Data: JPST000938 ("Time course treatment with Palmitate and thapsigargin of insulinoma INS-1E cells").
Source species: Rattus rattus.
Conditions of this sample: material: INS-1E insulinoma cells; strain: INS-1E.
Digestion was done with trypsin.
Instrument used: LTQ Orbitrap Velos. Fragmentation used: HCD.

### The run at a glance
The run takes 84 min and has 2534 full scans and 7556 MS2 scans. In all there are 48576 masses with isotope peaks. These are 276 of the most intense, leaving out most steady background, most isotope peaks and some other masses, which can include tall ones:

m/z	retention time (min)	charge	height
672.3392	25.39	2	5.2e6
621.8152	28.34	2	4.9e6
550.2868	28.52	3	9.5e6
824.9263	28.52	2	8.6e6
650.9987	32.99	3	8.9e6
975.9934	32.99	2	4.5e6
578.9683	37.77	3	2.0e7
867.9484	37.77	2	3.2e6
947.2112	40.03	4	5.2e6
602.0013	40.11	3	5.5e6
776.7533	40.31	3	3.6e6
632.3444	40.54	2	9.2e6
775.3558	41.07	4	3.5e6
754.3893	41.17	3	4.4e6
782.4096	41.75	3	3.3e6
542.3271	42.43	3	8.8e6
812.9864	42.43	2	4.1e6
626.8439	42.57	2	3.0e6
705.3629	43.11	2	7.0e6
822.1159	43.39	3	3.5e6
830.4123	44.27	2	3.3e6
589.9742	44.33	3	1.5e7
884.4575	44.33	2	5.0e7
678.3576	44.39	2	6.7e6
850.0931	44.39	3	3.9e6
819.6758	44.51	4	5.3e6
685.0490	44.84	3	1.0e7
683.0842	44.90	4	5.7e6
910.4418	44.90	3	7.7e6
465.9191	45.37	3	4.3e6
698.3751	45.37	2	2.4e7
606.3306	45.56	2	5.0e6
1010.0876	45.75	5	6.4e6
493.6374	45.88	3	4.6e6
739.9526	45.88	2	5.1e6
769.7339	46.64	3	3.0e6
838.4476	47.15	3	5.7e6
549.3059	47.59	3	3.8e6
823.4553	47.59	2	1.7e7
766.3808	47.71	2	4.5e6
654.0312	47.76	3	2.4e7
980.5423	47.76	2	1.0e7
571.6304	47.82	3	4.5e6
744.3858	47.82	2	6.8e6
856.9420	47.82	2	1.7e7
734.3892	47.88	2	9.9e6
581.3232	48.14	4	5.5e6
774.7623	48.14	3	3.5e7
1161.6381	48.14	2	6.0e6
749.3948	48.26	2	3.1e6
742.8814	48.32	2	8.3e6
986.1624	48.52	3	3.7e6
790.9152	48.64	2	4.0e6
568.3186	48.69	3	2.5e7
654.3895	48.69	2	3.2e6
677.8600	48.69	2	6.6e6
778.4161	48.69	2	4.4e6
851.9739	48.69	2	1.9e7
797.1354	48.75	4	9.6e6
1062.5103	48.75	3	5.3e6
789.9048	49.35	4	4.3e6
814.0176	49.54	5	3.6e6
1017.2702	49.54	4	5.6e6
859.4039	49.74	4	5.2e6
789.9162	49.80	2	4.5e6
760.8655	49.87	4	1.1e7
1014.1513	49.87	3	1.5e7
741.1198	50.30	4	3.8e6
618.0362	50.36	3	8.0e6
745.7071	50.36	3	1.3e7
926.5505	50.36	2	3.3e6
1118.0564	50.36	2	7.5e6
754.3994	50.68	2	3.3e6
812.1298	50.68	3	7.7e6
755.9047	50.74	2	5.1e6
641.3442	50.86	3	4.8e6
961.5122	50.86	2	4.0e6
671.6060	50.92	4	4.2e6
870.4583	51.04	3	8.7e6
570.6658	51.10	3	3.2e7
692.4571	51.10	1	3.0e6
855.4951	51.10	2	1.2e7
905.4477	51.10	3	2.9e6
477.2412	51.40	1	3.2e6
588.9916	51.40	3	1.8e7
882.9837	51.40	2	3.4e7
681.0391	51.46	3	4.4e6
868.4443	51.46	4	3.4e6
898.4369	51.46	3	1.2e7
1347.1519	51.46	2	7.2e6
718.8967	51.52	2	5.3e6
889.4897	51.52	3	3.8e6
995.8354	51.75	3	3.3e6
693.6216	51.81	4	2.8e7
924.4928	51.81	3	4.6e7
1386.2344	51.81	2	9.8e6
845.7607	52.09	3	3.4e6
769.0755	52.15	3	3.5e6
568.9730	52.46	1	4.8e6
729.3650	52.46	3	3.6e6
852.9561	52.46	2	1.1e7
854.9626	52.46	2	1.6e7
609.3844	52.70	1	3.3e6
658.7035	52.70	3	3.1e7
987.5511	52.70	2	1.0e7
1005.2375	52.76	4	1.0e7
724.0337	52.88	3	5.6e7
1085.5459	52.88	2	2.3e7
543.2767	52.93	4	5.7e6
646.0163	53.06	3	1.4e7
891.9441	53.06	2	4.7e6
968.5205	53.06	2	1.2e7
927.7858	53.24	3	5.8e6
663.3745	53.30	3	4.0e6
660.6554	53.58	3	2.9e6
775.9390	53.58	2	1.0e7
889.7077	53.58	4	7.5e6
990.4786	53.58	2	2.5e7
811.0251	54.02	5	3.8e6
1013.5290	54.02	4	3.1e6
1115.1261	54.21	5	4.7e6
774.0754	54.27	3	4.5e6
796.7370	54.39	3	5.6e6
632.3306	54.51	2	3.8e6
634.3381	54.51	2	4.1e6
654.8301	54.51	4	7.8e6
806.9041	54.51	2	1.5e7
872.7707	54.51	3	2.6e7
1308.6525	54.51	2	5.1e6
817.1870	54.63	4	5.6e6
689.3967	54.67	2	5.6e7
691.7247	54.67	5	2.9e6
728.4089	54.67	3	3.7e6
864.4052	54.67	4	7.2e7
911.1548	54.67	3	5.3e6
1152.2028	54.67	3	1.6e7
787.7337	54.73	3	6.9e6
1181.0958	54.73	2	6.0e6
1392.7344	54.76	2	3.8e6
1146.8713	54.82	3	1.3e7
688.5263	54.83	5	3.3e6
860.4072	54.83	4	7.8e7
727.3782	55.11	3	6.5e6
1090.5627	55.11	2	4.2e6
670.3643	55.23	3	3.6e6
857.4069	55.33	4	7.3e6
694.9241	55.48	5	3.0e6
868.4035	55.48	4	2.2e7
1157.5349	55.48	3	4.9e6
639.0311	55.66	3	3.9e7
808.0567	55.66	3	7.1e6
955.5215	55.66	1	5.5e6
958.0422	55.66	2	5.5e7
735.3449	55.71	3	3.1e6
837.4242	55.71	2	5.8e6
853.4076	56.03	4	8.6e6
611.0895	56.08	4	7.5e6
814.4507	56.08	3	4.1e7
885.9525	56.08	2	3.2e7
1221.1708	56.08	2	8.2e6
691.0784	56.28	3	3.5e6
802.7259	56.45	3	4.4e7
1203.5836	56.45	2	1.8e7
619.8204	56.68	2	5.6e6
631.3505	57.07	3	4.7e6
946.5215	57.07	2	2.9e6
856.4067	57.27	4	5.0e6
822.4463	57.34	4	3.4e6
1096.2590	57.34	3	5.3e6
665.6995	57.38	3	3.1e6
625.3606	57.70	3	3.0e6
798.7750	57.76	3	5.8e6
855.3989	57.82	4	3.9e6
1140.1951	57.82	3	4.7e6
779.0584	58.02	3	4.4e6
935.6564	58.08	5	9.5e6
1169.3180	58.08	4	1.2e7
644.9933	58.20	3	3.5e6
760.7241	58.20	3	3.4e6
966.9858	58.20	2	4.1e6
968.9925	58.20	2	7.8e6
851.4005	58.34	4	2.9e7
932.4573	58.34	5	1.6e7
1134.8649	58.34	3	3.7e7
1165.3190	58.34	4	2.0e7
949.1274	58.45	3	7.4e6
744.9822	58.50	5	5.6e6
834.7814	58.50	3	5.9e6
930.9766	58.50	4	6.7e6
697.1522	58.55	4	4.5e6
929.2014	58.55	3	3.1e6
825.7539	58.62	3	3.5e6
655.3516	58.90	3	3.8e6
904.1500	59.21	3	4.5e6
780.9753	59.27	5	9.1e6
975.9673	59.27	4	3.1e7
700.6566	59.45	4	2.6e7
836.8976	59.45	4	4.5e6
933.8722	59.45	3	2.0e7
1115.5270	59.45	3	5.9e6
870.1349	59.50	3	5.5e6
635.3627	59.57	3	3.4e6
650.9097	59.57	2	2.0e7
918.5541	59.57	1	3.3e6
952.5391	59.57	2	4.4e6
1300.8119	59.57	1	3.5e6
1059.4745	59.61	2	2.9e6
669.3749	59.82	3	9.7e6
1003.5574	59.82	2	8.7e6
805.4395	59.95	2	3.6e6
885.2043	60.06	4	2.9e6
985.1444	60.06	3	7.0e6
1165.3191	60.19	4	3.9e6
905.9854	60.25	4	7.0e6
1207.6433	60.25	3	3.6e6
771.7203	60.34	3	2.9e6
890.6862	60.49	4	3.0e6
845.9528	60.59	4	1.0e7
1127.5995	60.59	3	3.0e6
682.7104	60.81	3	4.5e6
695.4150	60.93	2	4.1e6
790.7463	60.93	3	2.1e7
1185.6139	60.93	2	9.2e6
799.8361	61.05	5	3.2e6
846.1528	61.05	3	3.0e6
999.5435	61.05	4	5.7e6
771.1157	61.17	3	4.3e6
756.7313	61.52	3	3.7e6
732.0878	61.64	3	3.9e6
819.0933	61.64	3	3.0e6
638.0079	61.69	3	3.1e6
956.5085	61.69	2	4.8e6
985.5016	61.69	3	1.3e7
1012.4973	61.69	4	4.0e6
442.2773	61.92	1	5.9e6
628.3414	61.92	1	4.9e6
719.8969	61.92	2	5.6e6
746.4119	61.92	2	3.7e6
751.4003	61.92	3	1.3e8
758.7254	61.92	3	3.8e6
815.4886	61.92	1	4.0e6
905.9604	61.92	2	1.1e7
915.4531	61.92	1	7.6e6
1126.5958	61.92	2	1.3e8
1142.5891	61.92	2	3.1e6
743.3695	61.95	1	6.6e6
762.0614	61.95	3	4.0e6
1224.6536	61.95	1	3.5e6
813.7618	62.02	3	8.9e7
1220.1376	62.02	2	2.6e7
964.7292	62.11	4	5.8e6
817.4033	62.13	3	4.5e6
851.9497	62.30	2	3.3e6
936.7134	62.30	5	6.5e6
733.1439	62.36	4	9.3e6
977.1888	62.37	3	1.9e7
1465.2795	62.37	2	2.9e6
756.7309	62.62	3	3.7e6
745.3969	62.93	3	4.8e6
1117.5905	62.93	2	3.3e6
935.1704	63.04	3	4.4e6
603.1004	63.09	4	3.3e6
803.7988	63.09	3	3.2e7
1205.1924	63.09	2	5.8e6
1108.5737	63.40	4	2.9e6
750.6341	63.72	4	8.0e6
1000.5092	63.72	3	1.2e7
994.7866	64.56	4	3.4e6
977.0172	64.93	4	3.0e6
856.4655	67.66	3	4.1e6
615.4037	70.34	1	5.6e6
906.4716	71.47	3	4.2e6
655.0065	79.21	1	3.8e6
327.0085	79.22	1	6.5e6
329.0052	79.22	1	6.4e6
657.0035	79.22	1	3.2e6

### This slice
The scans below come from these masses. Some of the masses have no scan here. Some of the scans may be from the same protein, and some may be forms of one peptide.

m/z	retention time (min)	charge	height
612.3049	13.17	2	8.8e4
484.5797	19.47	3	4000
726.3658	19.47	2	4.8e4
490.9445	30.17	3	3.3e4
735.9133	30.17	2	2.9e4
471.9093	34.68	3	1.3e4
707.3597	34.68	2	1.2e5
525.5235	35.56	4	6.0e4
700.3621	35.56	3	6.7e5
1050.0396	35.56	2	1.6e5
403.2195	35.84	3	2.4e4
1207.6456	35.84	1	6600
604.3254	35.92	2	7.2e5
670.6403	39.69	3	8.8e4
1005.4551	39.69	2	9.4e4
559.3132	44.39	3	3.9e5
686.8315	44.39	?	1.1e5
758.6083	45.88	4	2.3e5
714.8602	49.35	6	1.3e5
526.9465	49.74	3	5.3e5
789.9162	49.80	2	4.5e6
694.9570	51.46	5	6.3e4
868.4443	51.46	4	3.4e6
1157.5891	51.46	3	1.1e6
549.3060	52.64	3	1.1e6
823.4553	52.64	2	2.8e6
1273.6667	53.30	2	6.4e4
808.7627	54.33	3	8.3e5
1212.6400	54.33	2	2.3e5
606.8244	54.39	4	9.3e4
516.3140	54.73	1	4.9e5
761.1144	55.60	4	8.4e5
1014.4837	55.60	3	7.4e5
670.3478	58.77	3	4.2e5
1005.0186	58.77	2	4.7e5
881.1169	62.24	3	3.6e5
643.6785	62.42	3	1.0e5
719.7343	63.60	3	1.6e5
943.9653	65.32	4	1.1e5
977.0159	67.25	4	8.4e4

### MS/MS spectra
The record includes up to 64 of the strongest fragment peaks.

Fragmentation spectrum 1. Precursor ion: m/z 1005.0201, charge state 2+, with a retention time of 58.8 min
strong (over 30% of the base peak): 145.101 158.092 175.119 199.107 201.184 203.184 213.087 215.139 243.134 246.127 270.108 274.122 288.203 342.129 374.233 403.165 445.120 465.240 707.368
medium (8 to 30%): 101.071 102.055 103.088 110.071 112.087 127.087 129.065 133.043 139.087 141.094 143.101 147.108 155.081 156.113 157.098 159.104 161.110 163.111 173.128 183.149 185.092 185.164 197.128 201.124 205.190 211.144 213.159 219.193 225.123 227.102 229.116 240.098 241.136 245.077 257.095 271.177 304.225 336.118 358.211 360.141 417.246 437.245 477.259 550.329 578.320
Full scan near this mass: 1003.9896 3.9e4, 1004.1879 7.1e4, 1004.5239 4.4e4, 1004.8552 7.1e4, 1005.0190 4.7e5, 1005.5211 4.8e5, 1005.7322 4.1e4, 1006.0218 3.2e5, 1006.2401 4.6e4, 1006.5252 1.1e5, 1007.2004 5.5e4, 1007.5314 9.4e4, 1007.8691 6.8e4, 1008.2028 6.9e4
Peptide: (+304.21)-C(+57.02)LELVEQFGPDELR (fairly confident)
Fragment matches:
imm. Q 101.07
imm. E 102.06
imm. R-NH3 112.09
imm. C(cam) 133.04
y1-NH3 158.09
y1 175.12
internal-GPD 270.11
y2-NH3 271.18
y2 288.20
internal-PDE 342.13
y3 417.25
a1 437.25
b1 465.24
a2 550.33
b2 578.32
b3 707.37

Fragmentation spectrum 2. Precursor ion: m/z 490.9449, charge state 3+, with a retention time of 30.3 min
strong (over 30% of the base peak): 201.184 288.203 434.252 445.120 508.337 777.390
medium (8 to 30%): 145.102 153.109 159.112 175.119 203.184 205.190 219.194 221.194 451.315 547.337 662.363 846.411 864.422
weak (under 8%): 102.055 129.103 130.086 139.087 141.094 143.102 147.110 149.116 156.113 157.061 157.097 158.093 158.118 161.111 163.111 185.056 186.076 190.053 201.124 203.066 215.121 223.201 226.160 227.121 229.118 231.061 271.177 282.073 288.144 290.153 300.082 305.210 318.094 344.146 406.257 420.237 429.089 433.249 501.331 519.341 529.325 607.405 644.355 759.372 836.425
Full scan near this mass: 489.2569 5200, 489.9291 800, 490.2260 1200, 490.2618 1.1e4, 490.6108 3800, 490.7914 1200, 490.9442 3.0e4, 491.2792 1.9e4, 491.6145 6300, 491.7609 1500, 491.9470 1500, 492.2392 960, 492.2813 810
Peptide: (+304.21)-EIDDSVGK(+304.21) (confident)
Fragment matches:
imm. E 102.06
internal-VG-CO 129.10
internal-VG 157.10
internal-DS-H2O 185.06
internal-ID-CO 201.12
internal-DS 203.07
y1++ 226.16
internal-ID 229.12
internal-DD 231.06
internal-DDS-H2O 300.08
intact tag 305.21
internal-DDS 318.09
internal-IDD 344.15
a1 406.26
b1 434.25
y1 451.32
y2 508.34
a2 519.34
b2-H2O 529.33
b2 547.34
y3 607.41
b3-H2O 644.36
b3 662.36
b4-H2O 759.37
b4 777.39
a5 836.43
b5-H2O 846.41
b5 864.42

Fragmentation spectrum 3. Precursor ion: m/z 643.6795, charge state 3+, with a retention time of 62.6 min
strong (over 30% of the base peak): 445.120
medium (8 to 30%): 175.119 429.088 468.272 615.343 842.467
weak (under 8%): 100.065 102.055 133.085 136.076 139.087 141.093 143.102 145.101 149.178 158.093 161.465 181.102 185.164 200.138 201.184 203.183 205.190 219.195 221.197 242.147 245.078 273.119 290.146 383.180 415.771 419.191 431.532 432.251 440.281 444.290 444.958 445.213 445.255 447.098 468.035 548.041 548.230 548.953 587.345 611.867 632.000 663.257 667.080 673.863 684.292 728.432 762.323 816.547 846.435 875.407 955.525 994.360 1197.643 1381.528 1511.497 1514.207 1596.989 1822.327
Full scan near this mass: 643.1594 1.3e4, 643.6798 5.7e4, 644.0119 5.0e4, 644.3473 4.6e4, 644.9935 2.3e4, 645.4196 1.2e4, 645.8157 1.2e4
Peptide: (+304.21)-YFLNLVLVDEEDR (confident)
Fragment matches:
imm. E 102.06
imm. Y 136.08
y1-NH3 158.09
y1 175.12
y2-NH3 273.12
y2 290.15
y3 419.19
a1 440.28
b1 468.27
y4 548.23
a2 587.35
b2 615.34
y5 663.26
b3 728.43
y6 762.32
b4 842.47
y7 875.41

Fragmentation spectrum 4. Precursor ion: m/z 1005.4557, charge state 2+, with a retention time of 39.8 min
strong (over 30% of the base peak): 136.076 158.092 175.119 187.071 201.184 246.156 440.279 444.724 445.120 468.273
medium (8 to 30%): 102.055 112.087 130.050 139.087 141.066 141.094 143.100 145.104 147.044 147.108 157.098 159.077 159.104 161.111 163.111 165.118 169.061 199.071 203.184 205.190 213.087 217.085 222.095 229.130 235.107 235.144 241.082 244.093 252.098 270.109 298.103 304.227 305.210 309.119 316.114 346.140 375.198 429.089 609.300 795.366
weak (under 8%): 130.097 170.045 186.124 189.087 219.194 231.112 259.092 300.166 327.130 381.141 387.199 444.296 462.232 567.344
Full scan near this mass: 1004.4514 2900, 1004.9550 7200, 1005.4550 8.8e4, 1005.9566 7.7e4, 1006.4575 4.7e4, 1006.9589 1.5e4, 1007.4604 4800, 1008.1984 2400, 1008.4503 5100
Peptide: (+304.21)-YVGEGM(+15.99)EEGEFSEAR (confident)
Fragment matches:
imm. E 102.06
imm. R-NH3 112.09
imm. Y 136.08
y1-NH3 158.09
y1 175.12
y2-NH3 229.13
internal-GEG 244.09
y2 246.16
internal-EEG-H2O 298.10
intact tag 305.21
internal-EEG 316.11
y3 375.20
a1 440.28
y4 462.23
b1 468.27
b2 567.34
y5 609.30
y7 795.37

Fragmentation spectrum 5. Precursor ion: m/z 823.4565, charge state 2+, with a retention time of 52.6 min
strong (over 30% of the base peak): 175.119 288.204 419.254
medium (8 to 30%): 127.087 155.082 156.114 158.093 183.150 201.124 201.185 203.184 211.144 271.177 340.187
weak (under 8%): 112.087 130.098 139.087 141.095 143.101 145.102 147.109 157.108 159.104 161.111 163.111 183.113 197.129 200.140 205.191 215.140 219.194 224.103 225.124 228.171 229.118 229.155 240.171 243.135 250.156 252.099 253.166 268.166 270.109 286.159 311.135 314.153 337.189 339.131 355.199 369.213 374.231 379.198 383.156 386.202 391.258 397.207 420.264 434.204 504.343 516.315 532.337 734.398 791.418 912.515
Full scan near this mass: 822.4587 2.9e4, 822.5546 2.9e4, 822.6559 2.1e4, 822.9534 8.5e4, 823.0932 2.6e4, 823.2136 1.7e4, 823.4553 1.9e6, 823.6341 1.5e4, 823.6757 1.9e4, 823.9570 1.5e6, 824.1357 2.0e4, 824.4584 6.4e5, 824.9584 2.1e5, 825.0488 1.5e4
Peptide: (+304.21)-NLSDGPLELDLR (confident)
Fragment matches:
imm. R-NH3 112.09
internal-GP-CO 127.09
internal-GP 155.08
y1-H2O 157.11
y1-NH3 158.09
y1 175.12
internal-LS-H2O 183.11
internal-PL-CO 183.15
internal-LS 201.12
internal-PL 211.14
internal-LE-CO 215.14
internal-LE-H2O 225.12
internal-LD 229.12
internal-LE 243.14
internal-GPL 268.17
internal-DGP 270.11
y2-NH3 271.18
y2 288.20
internal-PLE 340.19
y3-NH3 386.20
a1 391.26
internal-GPLE 397.21
b1 419.25
b1 isotope 420.26
a2 504.34
y4 516.32
b2 532.34
b4 734.40
b5 791.42
y8 912.52

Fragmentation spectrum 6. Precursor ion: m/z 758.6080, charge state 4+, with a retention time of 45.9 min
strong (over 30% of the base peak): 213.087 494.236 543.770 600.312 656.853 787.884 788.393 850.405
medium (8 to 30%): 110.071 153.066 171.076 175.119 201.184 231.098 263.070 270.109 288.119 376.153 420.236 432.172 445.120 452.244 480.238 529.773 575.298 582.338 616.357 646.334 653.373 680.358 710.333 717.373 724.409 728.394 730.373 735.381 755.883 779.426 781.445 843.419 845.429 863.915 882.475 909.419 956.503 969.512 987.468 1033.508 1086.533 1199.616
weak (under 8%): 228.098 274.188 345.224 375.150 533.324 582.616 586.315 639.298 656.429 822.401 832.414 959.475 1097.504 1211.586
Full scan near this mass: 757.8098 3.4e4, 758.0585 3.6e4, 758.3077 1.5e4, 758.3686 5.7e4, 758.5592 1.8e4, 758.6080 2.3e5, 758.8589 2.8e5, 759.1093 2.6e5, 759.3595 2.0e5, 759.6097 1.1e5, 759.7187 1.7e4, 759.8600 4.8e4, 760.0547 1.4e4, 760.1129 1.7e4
Peptide: not identified

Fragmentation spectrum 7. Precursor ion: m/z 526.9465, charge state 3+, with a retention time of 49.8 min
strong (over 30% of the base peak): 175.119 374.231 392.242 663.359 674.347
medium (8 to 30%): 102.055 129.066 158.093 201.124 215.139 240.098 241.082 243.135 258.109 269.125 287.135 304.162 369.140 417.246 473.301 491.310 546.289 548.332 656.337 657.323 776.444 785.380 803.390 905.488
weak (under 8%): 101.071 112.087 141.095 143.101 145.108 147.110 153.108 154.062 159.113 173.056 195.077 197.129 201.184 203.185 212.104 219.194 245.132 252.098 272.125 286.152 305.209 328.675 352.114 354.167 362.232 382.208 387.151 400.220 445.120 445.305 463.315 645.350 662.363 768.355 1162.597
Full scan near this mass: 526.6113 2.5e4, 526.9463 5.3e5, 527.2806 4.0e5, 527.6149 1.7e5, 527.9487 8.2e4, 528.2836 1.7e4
Peptide: (+304.21)-SVGDIEQELER (confident)
Fragment matches:
imm. Q 101.07
imm. E 102.06
imm. R-NH3 112.09
y1-NH3 158.09
internal-GD 173.06
y1 175.12
internal-IE-CO 215.14
internal-EQ-H2O 240.10
internal-IE 243.14
internal-EQ 258.11
internal-VGD 272.13
y2-H2O 286.15
y2-NH3 287.14
y2 304.16
intact tag 305.21
y5-H2O++ 328.68
internal-EQE-H2O 369.14
internal-EQE 387.15
b1 392.24
y3-NH3 400.22
y3 417.25
a2 463.32
b2-H2O 473.30
b2 491.31
y4 546.29
b3 548.33
b4-H2O 645.35
y5-H2O 656.34
y5-NH3 657.32
b4 663.36
y5 674.35
b5 776.44
y6-H2O 785.38
y6 803.39
b6 905.49
b8 1162.60

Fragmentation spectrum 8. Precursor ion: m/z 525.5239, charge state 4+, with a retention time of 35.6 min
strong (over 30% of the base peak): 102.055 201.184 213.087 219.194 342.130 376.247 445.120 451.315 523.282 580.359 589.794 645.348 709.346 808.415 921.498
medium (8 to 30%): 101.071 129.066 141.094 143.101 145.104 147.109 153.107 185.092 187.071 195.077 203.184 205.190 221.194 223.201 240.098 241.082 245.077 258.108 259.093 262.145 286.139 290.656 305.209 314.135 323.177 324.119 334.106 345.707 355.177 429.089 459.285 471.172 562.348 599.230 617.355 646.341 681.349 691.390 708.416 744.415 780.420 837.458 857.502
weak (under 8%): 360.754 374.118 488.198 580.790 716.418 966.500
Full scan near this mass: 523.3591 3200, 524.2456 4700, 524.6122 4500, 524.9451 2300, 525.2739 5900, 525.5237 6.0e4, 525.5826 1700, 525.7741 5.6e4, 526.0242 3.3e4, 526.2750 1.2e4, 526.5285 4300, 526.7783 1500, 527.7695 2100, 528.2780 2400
Peptide: (+304.21)-AM(+15.99)GEVLPDEEQEK(+304.21) (confident)
Fragment matches:
imm. Q 101.07
imm. E 102.06
internal-PD-CO 185.09
internal-GE 187.07
internal-PD 213.09
internal-EQ-H2O 240.10
internal-EE-H2O 241.08
internal-DE 245.08
internal-EQ 258.11
internal-EE 259.09
internal-GEV 286.14
intact tag 305.21
internal-PDE-H2O 324.12
internal-M(+15.99)GE 334.11
internal-PDE 342.13
y3-H2O++ 345.71
internal-DEE 374.12
b1 376.25
y1 451.32
b2-CH4SO 459.29
internal-PDEE 471.17
b2 523.28
y2-H2O 562.35
y2 580.36
y7-H2O++ 580.79
y7++ 589.79
internal-PDEEQ 599.23
b4-CH4SO 645.35
y8++ 646.34
a4 681.35
y3-NH3 691.39
y3 708.42
b4 709.35
b5-CH4SO 744.42
a5 780.42
b5 808.42
y4 837.46
b6-CH4SO 857.50
b6 921.50
y5 966.50

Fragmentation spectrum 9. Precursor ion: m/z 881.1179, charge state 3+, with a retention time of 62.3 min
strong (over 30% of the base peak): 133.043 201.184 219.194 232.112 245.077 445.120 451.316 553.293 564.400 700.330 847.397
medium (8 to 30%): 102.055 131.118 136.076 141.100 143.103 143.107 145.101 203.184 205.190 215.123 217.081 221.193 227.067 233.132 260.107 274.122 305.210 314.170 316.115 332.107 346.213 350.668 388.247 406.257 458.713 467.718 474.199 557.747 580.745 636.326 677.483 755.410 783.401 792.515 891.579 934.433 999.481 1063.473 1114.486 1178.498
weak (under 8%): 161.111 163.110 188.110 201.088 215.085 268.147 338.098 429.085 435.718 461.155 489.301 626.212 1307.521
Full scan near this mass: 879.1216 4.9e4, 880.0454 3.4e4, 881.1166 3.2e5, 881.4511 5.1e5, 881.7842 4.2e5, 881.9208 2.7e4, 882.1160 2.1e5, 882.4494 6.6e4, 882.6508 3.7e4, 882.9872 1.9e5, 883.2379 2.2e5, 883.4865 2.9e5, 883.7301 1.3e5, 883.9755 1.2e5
Peptide: (+304.21)-TM(+15.99)M(+15.99)FSEDEALC(+57.02)VVDLLK(+304.21) (confident)
Fragment matches:
imm. E 102.06
imm. C(cam) 133.04
intact tag 305.21
internal-EAL 314.17
internal-DEA 316.12
internal-SED 332.11
y4-NH3++ 388.25
b1 406.26
y1 451.32
internal-SEDE 461.16
internal-EALC(+57.02) 474.20
b2-CH4SO 489.30
b2 553.29
y2 564.40
b3-CH4SO 636.33
y3 677.48
b3 700.33
b4-CH4SO 783.40
y4 792.52
b4 847.40
y5 891.58
b5 934.43
b6-CH4SO 999.48
b6 1063.47
b7-CH4SO 1114.49
b7 1178.50

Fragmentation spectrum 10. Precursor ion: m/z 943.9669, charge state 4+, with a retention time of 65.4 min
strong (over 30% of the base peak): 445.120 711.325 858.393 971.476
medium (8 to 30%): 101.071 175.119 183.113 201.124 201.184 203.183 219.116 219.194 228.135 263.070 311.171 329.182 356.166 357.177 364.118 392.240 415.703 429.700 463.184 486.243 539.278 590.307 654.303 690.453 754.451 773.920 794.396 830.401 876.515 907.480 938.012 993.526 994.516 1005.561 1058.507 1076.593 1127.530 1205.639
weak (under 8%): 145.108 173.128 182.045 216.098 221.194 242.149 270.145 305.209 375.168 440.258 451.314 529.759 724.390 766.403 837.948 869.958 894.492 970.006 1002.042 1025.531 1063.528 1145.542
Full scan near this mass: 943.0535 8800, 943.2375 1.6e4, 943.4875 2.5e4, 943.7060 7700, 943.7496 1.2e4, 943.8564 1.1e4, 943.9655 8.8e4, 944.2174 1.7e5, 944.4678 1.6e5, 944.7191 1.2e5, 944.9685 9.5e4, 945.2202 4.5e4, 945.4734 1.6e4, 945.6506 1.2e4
Peptide: (+304.21)-SM(+15.99)DGFLSSVTDM(+31.99)VQSIQVELEAEADK(+304.21)MR (doubtful) or (+304.21)-SM(+15.99)DGFLSSVTDMVQSIQVELEAEADK(+304.21)M(+31.99)R (doubtful)
Positional isomers that this scan does not fully resolve.
Fragment matches (top candidate):
imm. Q 101.07
y1 175.12
intact tag 305.21
internal-QSI-H2O 311.17
internal-QSI 329.18
internal-QVE 357.18
b1 392.24
b2 539.28
b3-CH4SO 590.31
b3 654.30
b4 711.33
b5-CH4SO 794.40
a5 830.40
b5 858.39
b6-CH4SO 907.48
b6 971.48
b7-CH4SO 994.52
b7 1058.51
b8-H2O 1127.53
b8 1145.54

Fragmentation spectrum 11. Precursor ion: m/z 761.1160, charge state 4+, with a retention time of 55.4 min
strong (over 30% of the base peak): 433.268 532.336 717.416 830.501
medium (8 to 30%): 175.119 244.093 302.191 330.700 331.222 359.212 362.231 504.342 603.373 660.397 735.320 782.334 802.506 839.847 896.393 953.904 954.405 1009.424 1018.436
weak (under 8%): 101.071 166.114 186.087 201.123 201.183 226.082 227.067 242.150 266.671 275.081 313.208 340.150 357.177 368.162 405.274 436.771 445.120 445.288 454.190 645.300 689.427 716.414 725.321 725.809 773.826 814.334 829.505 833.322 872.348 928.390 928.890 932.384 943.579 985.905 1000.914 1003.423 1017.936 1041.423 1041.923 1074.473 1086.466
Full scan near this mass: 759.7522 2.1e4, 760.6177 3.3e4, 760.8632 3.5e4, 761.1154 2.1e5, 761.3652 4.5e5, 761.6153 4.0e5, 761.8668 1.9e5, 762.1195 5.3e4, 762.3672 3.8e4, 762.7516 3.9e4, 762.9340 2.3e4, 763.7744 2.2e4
Peptide: (+304.21)-GAVAGGLIQDLDNC(+57.02)SVM(+15.99)AVDC(+57.02)EDRR (confident)
Fragment matches:
imm. Q 101.07
y2++ 166.11
y1 175.12
internal-AGG 186.09
internal-IQ 242.15
internal-QD 244.09
internal-NC(+57.02) 275.08
y2-H2O 313.21
y2 331.22
internal-IQD 357.18
b1 362.23
y5++ 368.16
a2 405.27
b2 433.27
a3 504.34
b3 532.34
b4 603.37
b5 660.40
a6 689.43
b6 717.42
y5 735.32
y13-CH4SO++ 782.33
a7 802.51
y13++ 814.33
b7 830.50
y6-NH3 833.32
y15-CH4SO++ 896.39
y15++ 928.39
y15++ isotope 928.89
y7-NH3 932.38
b8 943.58
y16-CH4SO++ 953.90
y16-CH4SO++ isotope 954.41
y16++ 985.91
y8-NH3 1003.42
y17-NH3++ 1041.42
y17-NH3++ isotope 1041.92

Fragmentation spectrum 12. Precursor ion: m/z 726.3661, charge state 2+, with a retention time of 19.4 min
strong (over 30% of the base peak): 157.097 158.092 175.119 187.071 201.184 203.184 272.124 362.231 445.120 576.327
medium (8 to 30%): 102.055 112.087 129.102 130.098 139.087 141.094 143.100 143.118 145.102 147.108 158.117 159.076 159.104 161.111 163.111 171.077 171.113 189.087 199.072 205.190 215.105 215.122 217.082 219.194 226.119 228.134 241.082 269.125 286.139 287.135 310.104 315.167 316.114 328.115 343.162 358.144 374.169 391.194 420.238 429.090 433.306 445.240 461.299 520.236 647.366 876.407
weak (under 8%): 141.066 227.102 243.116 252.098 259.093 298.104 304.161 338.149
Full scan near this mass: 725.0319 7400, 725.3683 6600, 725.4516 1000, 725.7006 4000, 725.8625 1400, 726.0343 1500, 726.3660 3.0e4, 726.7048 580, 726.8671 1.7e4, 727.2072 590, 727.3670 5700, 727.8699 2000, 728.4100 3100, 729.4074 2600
Peptide: (+304.21)-GVDAVGEESER (confident)
Fragment matches:
imm. E 102.06
imm. R-NH3 112.09
y1-NH3 158.09
y1 175.12
internal-AVG 228.13
internal-VDA 286.14
y2-NH3 287.14
internal-GEE-H2O 298.10
y2 304.16
internal-GEE 316.11
internal-DAVG 343.16
b1 362.23
y3-NH3 374.17
y3 391.19
a2 433.31
b2 461.30
y4 520.24
b3 576.33
b4 647.37
y8 876.41

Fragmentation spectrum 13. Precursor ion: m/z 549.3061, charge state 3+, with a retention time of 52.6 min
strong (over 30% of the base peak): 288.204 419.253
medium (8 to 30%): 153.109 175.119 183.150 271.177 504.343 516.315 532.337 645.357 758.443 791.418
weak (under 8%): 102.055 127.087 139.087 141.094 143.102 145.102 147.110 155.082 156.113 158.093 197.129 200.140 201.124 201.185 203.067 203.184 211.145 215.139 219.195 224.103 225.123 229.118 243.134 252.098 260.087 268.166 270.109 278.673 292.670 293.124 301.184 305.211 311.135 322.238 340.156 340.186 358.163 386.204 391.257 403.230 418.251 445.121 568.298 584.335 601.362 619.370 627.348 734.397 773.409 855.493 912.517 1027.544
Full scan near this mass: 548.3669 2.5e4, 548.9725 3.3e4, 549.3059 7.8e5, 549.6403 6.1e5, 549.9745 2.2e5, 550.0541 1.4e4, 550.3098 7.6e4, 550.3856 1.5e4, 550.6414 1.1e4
Same neutral mass as scan 5, in a different charge state and at about the same time. Recurring here: that scan's b1, b2, b4, b5, y1, y2, y4 and y8.
Peptide: (+304.21)-NLSDGPLELDLR (confident)
Fragment matches:
imm. E 102.06
internal-GP-CO 127.09
internal-GP 155.08
y1-NH3 158.09
y1 175.12
internal-PL-CO 183.15
internal-LS 201.12
internal-SD 203.07
internal-PL 211.15
internal-LE-CO 215.14
internal-LE-H2O 225.12
internal-LD 229.12
internal-LE 243.13
internal-SDG 260.09
internal-GPL 268.17
internal-DGP 270.11
y2-NH3 271.18
y2 288.20
intact tag 305.21
internal-ELD-H2O 340.16
internal-PLE 340.19
internal-ELD 358.16
y3-NH3 386.20
a1 391.26
y3 403.23
b1 419.25
a2 504.34
y4 516.32
b2 532.34
internal-PLELD 568.30
b3-H2O 601.36
b3 619.37
y5-H2O 627.35
y5 645.36
b4 734.40
y6 758.44
b5-H2O 773.41
b5 791.42
y7 855.49
y8 912.52
y9 1027.54

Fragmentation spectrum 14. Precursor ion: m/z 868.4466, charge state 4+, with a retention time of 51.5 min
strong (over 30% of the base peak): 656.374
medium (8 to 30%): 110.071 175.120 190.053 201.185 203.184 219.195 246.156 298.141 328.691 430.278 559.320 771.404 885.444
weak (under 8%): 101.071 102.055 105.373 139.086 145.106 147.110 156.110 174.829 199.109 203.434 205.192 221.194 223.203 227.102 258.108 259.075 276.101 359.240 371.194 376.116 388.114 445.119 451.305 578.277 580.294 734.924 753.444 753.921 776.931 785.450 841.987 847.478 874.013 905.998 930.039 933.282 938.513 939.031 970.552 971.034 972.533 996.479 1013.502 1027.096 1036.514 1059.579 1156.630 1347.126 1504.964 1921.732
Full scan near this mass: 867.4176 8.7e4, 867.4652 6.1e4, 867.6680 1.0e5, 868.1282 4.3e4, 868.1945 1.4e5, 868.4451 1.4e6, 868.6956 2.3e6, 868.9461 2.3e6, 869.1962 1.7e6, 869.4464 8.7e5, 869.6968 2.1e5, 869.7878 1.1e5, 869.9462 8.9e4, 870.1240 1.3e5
Peptide: (+42.01)-M(+15.99)EGLK(+304.21)DK(+304.21)TLQELEEM(+15.99)QNDPEAIAR (confident)
Fragment matches:
imm. Q 101.07
imm. E 102.06
y1 175.12
b1 190.05
internal-PE-CO 199.11
internal-PE 227.10
y2 246.16
internal-QE 258.11
internal-M(+15.99)Q 276.10
internal-PEA 298.14
y6++ 328.69
y3 359.24
internal-LQE 371.19
b3 376.12
y4 430.28
y5 559.32
y6 656.37
b7++ 734.92
y7 771.40
b8-NH3++ 776.93
b8++ 785.45
b9++ 841.99
y8 885.44
b11++ 970.55
b6-CH4SO 972.53
y9-NH3 996.48
y9 1013.50
b6 1036.51

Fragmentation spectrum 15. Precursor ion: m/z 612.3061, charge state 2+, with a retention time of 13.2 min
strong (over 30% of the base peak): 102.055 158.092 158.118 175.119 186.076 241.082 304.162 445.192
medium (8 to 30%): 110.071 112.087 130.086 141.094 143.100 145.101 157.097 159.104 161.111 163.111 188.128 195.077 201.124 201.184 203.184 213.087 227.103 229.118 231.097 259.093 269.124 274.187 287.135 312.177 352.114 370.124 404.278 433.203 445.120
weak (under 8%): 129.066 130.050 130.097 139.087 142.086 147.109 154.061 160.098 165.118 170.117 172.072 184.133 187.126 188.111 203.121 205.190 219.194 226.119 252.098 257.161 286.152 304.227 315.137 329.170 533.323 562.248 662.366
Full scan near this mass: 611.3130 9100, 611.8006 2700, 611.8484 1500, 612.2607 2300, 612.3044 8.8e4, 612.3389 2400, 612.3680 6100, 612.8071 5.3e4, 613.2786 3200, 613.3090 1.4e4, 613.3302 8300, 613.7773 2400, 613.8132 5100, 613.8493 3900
Peptide: (+304.21)-VEEEEER (fairly confident)
Fragment matches:
imm. E 102.06
imm. R-NH3 112.09
y1-NH3 158.09
y1 175.12
y2-H2O 286.15
y2-NH3 287.14
y2 304.16
b1 404.28
y3 433.20
b2 533.32
y4 562.25
b3 662.37

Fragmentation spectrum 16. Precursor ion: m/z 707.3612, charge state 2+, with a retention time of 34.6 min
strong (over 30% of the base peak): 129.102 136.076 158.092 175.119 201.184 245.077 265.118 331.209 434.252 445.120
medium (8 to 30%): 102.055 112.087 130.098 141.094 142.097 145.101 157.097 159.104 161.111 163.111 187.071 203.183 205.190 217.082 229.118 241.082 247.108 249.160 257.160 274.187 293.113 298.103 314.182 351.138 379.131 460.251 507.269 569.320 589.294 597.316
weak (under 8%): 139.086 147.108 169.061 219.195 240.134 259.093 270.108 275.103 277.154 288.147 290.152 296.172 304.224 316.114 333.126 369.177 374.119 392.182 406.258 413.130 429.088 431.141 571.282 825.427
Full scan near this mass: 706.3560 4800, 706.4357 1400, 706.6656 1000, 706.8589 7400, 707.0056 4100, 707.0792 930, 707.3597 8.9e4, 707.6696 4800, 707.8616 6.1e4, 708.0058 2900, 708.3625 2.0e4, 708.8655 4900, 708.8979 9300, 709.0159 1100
Peptide: (+304.21)-EYIDEEGVR (confident)
Fragment matches:
imm. E 102.06
imm. R-NH3 112.09
imm. Y 136.08
y1-NH3 158.09
y1 175.12
y2-NH3 257.16
y2 274.19
internal-EEG-H2O 298.10
y3-NH3 314.18
internal-EEG 316.11
y3 331.21
internal-DEE 374.12
internal-YID 392.18
a1 406.26
internal-DEEG 431.14
b1 434.25
y4 460.25
a2 569.32
y5-H2O 571.28
y5 589.29
b2 597.32
b4 825.43

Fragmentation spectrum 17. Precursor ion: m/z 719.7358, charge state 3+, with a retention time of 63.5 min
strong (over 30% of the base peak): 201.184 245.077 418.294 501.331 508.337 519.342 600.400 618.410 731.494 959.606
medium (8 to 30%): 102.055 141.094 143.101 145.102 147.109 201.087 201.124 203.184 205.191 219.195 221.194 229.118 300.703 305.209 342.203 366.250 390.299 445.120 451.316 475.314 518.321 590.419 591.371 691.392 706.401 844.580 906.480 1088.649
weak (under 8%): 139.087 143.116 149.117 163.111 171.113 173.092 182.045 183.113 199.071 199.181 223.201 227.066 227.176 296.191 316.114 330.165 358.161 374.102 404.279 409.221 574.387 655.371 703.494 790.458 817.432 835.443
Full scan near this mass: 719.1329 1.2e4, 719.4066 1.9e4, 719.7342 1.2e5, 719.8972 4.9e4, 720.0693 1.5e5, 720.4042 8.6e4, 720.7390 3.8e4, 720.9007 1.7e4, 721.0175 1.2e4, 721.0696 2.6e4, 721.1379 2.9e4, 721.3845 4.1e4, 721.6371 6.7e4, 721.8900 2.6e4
Peptide: (+304.21)-ITVLLDEVAEDM(+15.99)GK(+304.21) (confident)
Fragment matches:
imm. E 102.06
internal-VA-CO 143.12
internal-VA 171.11
internal-AE-CO 173.09
internal-TV-H2O 183.11
internal-LL-CO 199.18
internal-AE 201.09
internal-TV 201.12
internal-DE-H2O 227.07
internal-LL 227.18
internal-LD 229.12
internal-DE 245.08
intact tag 305.21
internal-AED 316.11
internal-LLD 342.20
internal-LDE 358.16
a1 390.30
b1 418.29
y1 451.32
b2-H2O 501.33
y2 508.34
b2 519.34
a3 590.42
y3-CH4SO 591.37
b3-H2O 600.40
b3 618.41
y3 655.37
a4 703.49
y4-CH4SO 706.40
b4 731.49
y5-CH4SO 835.44
b5 844.58
y6-CH4SO 906.48
b6 959.61
b7 1088.65

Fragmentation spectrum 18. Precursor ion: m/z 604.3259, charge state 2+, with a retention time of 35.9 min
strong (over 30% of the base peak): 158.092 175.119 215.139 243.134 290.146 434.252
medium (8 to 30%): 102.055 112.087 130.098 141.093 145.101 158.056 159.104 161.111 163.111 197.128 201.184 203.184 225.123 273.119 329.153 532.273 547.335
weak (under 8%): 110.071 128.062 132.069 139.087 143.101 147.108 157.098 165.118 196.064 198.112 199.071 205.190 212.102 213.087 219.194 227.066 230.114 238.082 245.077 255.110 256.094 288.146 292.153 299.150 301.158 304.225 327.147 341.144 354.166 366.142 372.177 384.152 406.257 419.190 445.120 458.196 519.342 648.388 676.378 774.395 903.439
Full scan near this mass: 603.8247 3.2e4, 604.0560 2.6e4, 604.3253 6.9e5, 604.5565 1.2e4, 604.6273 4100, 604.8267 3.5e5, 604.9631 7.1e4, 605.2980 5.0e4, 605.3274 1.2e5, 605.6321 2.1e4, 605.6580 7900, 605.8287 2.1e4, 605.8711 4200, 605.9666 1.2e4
Peptide: (+304.21)-ELELEDR (confident)
Fragment matches:
imm. E 102.06
imm. R-NH3 112.09
y1-NH3 158.09
y1 175.12
y2-NH3 273.12
y2 290.15
internal-ELE-H2O 354.17
internal-ELE 372.18
a1 406.26
y3 419.19
b1 434.25
a2 519.34
y4 532.27
b2 547.34
a3 648.39
b3 676.38
y6 774.40

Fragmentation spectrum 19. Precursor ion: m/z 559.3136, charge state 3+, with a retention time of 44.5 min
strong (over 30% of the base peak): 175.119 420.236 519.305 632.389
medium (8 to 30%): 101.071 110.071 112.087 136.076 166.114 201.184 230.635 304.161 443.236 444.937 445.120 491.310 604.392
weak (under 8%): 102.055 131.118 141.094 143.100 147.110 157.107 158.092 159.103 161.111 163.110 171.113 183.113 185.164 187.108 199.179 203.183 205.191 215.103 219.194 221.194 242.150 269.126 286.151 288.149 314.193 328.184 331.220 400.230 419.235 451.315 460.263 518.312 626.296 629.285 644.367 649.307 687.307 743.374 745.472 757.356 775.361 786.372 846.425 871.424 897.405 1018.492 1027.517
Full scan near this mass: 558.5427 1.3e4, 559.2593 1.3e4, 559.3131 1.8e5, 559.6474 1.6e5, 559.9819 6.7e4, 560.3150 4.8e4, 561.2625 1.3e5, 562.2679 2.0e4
Peptide: (+304.21)-DVLLQVEDERR (confident)
Fragment matches:
imm. Q 101.07
imm. E 102.06
imm. R-NH3 112.09
y1-H2O 157.11
y1-NH3 158.09
y2++ 166.11
y1 175.12
y3++ 230.64
internal-LQ 242.15
internal-ER 286.15
y4++ 288.15
y2-NH3 314.19
y2 331.22
b1 420.24
y3-NH3 443.24
y3 460.26
a2 491.31
b2 519.31
a3 604.39
b3 632.39
y5-NH3 687.31
b4 745.47
y6-NH3 786.37
y8-NH3 1027.52

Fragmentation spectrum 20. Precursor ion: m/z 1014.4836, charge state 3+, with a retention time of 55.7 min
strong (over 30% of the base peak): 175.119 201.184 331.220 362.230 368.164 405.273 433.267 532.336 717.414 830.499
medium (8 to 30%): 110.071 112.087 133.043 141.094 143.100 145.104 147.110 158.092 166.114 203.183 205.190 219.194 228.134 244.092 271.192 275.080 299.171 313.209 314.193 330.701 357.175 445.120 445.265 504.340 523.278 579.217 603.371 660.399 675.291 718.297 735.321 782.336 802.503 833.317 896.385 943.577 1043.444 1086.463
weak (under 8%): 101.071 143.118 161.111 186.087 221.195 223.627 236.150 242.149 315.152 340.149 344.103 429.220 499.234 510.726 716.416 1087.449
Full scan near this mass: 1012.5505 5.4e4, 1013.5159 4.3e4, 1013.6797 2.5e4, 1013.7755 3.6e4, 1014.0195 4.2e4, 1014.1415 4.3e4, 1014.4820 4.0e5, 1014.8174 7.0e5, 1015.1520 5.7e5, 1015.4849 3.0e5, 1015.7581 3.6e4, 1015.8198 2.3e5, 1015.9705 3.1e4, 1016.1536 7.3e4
The same neutral mass as scan 11, in a different charge state and at about the same time. Recurring here: that scan's b6, b7, b8, y1, y2, y2++, y5 and y5++.
Peptide: (+304.21)-GAVAGGLIQDLDNC(+57.02)SVM(+15.99)AVDC(+57.02)EDRR (confident)
Fragment matches:
imm. Q 101.07
imm. R-NH3 112.09
imm. C(cam) 133.04
y1-NH3 158.09
y2++ 166.11
y1 175.12
internal-AGG 186.09
y3++ 223.63
internal-VAG 228.13
internal-IQ 242.15
internal-QD 244.09
internal-NC(+57.02) 275.08
internal-AVAG 299.17
y2-H2O 313.21
y2-NH3 314.19
y2 331.22
internal-IQD 357.18
b1 362.23
y5++ 368.16
a2 405.27
y3-NH3 429.22
b2 433.27
a3 504.34
y8++ 510.73
b3 532.34
b4 603.37
b5 660.40
b6 717.41
y5-NH3 718.30
y5 735.32
a7 802.50
b7 830.50
y6-NH3 833.32
b8 943.58

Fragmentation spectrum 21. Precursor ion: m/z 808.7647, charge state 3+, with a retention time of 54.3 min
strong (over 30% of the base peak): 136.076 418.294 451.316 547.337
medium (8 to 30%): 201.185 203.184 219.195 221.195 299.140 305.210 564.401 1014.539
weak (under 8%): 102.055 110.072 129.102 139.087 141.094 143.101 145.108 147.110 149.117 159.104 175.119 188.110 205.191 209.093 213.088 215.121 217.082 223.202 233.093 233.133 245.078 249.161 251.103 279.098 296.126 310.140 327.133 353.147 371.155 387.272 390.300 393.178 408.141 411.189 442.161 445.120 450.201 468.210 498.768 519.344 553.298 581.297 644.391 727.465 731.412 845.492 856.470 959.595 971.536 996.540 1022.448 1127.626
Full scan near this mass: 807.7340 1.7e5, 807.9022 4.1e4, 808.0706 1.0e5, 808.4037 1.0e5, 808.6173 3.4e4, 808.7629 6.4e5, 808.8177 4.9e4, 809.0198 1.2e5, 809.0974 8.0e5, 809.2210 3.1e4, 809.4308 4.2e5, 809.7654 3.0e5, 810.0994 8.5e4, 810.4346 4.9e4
Peptide: (+304.21)-IEPPDTGLYYDEYLK(+304.21) (confident)
Fragment matches:
imm. E 102.06
imm. Y 136.08
internal-PD 213.09
internal-DT 217.08
internal-DE 245.08
internal-YD-CO 251.10
internal-YD 279.10
internal-YY-CO 299.14
intact tag 305.21
internal-PPD 310.14
internal-YY 327.13
internal-PDTG 371.16
a1 390.30
internal-YDE 408.14
internal-PPDT 411.19
b1 418.29
internal-YYD 442.16
y1 451.32
internal-PPDTG 468.21
a2 519.34
b2 547.34
y2 564.40
internal-PPDTGL 581.30
b3 644.39
y3 727.47
b5 856.47
y5 971.54
b7 1014.54
b8 1127.63

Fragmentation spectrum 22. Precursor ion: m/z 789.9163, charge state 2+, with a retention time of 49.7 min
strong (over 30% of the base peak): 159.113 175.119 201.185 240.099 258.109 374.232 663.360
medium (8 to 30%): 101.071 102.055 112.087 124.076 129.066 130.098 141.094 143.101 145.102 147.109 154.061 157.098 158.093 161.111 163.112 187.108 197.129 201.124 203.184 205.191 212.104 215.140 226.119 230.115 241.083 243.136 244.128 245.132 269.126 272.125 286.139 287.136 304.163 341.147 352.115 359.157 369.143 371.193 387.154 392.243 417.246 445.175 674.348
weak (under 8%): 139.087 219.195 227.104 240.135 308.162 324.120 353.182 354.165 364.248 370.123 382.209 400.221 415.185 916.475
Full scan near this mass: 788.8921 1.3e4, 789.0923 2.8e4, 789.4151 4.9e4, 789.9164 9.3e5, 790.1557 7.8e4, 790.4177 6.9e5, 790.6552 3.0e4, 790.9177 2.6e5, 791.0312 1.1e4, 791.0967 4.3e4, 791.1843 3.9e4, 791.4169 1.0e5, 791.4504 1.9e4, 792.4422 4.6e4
Same neutral mass as scan 7, at another charge and at about the same time. The peaks in common include that scan's b1, b4, y1, y2, y3 and y5.
Peptide: (+304.21)-SVGDIEQELER (confident)
Fragment matches:
imm. Q 101.07
imm. E 102.06
imm. R-NH3 112.09
y1-NH3 158.09
y1 175.12
internal-VGD 272.13
internal-GDI 286.14
y2-NH3 287.14
y2 304.16
internal-IEQ-H2O 353.18
a1 364.25
internal-EQE-H2O 369.14
internal-IEQ 371.19
internal-EQE 387.15
b1 392.24
y3-NH3 400.22
internal-GDIE 415.19
y3 417.25
b4 663.36
y5 674.35
y7 916.48

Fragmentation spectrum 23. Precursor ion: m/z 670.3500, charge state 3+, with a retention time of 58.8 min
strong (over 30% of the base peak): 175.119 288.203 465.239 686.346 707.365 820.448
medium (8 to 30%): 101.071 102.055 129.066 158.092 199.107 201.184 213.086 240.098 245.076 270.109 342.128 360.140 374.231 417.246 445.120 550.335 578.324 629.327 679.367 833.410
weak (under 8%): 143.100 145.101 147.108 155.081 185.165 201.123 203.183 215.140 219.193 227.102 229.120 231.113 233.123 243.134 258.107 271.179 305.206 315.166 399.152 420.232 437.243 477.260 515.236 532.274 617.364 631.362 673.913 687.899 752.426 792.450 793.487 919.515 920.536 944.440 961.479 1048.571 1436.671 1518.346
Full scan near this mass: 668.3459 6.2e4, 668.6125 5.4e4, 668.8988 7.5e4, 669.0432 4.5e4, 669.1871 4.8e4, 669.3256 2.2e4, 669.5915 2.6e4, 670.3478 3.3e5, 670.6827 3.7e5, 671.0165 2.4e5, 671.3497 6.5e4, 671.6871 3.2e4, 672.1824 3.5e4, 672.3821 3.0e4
Same neutral mass as scan 1, in a different charge state and at about the same time. The peaks in common include scan 1's b1, b2, b3, y1, y2 and y3.
Peptide: (+304.21)-C(+57.02)LELVEQFGPDELR (confident)
Fragment matches:
imm. Q 101.07
imm. E 102.06
internal-GP 155.08
y1-NH3 158.09
y1 175.12
internal-VE-CO 201.12
internal-PD 213.09
internal-LE-CO 215.14
internal-VE 229.12
internal-EQ-H2O 240.10
internal-LE 243.13
internal-DE 245.08
internal-EQ 258.11
internal-GPD 270.11
y2-NH3 271.18
y2 288.20
y5++ 315.17
internal-PDE 342.13
internal-GPDE 399.15
y3 417.25
a1 437.24
b1 465.24
y4-NH3 515.24
y4 532.27
a2 550.34
b2 578.32
y5 629.33
a3 679.37
y6 686.35
b3 707.37
a4 792.45
b4 820.45
y7 833.41
b5 919.52
y8-NH3 944.44
y8 961.48
b6 1048.57

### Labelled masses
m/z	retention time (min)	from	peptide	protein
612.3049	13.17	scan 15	(+304.21)-VEEEEER	Myh9 (or a close relative)
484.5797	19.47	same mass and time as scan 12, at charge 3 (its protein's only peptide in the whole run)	(+304.21)-GVDAVGEESER	Coq2 (rests on one peptide)
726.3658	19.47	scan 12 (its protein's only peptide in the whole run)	(+304.21)-GVDAVGEESER	Coq2 (rests on one peptide)
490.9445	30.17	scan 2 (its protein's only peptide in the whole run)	(+304.21)-EIDDSVGK(+304.21)	Galns (rests on one peptide)
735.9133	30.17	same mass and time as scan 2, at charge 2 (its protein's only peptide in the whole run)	(+304.21)-EIDDSVGK(+304.21)	Galns (rests on one peptide)
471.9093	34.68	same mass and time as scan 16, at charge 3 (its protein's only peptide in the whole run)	(+304.21)-EYIDEEGVR	Sap130 (rests on one peptide)
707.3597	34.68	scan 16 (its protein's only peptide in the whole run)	(+304.21)-EYIDEEGVR	Sap130 (rests on one peptide)
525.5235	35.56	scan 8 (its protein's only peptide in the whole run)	(+304.21)-AM(+15.99)GEVLPDEEQEK(+304.21)	Las1l (rests on one peptide)
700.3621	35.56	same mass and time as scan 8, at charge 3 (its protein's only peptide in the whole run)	(+304.21)-AM(+15.99)GEVLPDEEQEK(+304.21)	Las1l (rests on one peptide)
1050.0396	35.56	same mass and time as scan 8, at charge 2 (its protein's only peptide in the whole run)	(+304.21)-AM(+15.99)GEVLPDEEQEK(+304.21)	Las1l (rests on one peptide)
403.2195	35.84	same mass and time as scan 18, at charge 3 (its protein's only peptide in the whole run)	(+304.21)-ELELEDR	Mical3 (rests on one peptide)
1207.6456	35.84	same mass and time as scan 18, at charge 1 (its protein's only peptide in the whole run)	(+304.21)-ELELEDR	Mical3 (rests on one peptide)
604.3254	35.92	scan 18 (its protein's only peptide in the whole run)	(+304.21)-ELELEDR	Mical3 (rests on one peptide)
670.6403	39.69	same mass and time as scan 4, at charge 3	(+304.21)-YVGEGM(+15.99)EEGEFSEAR	Tuba1a (or a close relative)
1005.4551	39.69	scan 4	(+304.21)-YVGEGM(+15.99)EEGEFSEAR	Tuba1a (or a close relative)
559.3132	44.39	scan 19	(+304.21)-DVLLQVEDERR	Myh9
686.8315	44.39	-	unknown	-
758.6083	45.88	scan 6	unknown	-
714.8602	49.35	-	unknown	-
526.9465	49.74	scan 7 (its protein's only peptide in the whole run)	(+304.21)-SVGDIEQELER	Bcr (rests on one peptide)
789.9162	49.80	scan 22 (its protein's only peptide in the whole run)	(+304.21)-SVGDIEQELER	Bcr (rests on one peptide)
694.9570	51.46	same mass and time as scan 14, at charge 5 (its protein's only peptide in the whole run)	(+42.01)-M(+15.99)EGLK(+304.21)DK(+304.21)TLQELEEM(+15.99)QNDPEAIAR	Vps37c (rests on one peptide)
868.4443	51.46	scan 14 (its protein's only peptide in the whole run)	(+42.01)-M(+15.99)EGLK(+304.21)DK(+304.21)TLQELEEM(+15.99)QNDPEAIAR	Vps37c (rests on one peptide)
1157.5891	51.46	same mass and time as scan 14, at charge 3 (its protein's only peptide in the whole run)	(+42.01)-M(+15.99)EGLK(+304.21)DK(+304.21)TLQELEEM(+15.99)QNDPEAIAR	Vps37c (rests on one peptide)
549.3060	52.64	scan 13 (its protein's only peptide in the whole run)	(+304.21)-NLSDGPLELDLR	Syne2 (rests on one peptide)
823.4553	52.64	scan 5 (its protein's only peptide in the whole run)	(+304.21)-NLSDGPLELDLR	Syne2 (rests on one peptide)
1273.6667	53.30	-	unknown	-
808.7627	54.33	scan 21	(+304.21)-IEPPDTGLYYDEYLK(+304.21)	Nucb2
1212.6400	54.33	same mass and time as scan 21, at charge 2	(+304.21)-IEPPDTGLYYDEYLK(+304.21)	Nucb2
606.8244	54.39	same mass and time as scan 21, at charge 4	(+304.21)-IEPPDTGLYYDEYLK(+304.21)	Nucb2
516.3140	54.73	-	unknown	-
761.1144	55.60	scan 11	(+304.21)-GAVAGGLIQDLDNC(+57.02)SVM(+15.99)AVDC(+57.02)EDRR	Appl2
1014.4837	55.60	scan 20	(+304.21)-GAVAGGLIQDLDNC(+57.02)SVM(+15.99)AVDC(+57.02)EDRR	Appl2
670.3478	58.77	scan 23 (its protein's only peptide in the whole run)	(+304.21)-C(+57.02)LELVEQFGPDELR	Tbrg4 (rests on one peptide)
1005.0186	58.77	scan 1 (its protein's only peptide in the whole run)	(+304.21)-C(+57.02)LELVEQFGPDELR	Tbrg4 (rests on one peptide)
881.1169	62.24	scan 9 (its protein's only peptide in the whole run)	(+304.21)-TM(+15.99)M(+15.99)FSEDEALC(+57.02)VVDLLK(+304.21)	Ktn1 (rests on one peptide)
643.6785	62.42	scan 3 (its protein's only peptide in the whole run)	(+304.21)-YFLNLVLVDEEDR	Vps26a (rests on one peptide)
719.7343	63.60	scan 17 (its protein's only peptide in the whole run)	(+304.21)-ITVLLDEVAEDM(+15.99)GK(+304.21)	Malt1 (rests on one peptide)
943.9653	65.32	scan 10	(+304.21)-SM(+15.99)DGFLSSVTDM(+31.99)VQSIQVELEAEADK(+304.21)MR (only a guess)	Appl2, if the peptide is right
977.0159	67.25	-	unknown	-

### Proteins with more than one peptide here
- Scans 15 and 19: 2 peptides of Myosin-9 (Myh9, Q62812, Rattus norvegicus). These scans cover residues 924-930 and 1847-1857 of its 1961 residues. 1 of the peptides could also come from a close relative.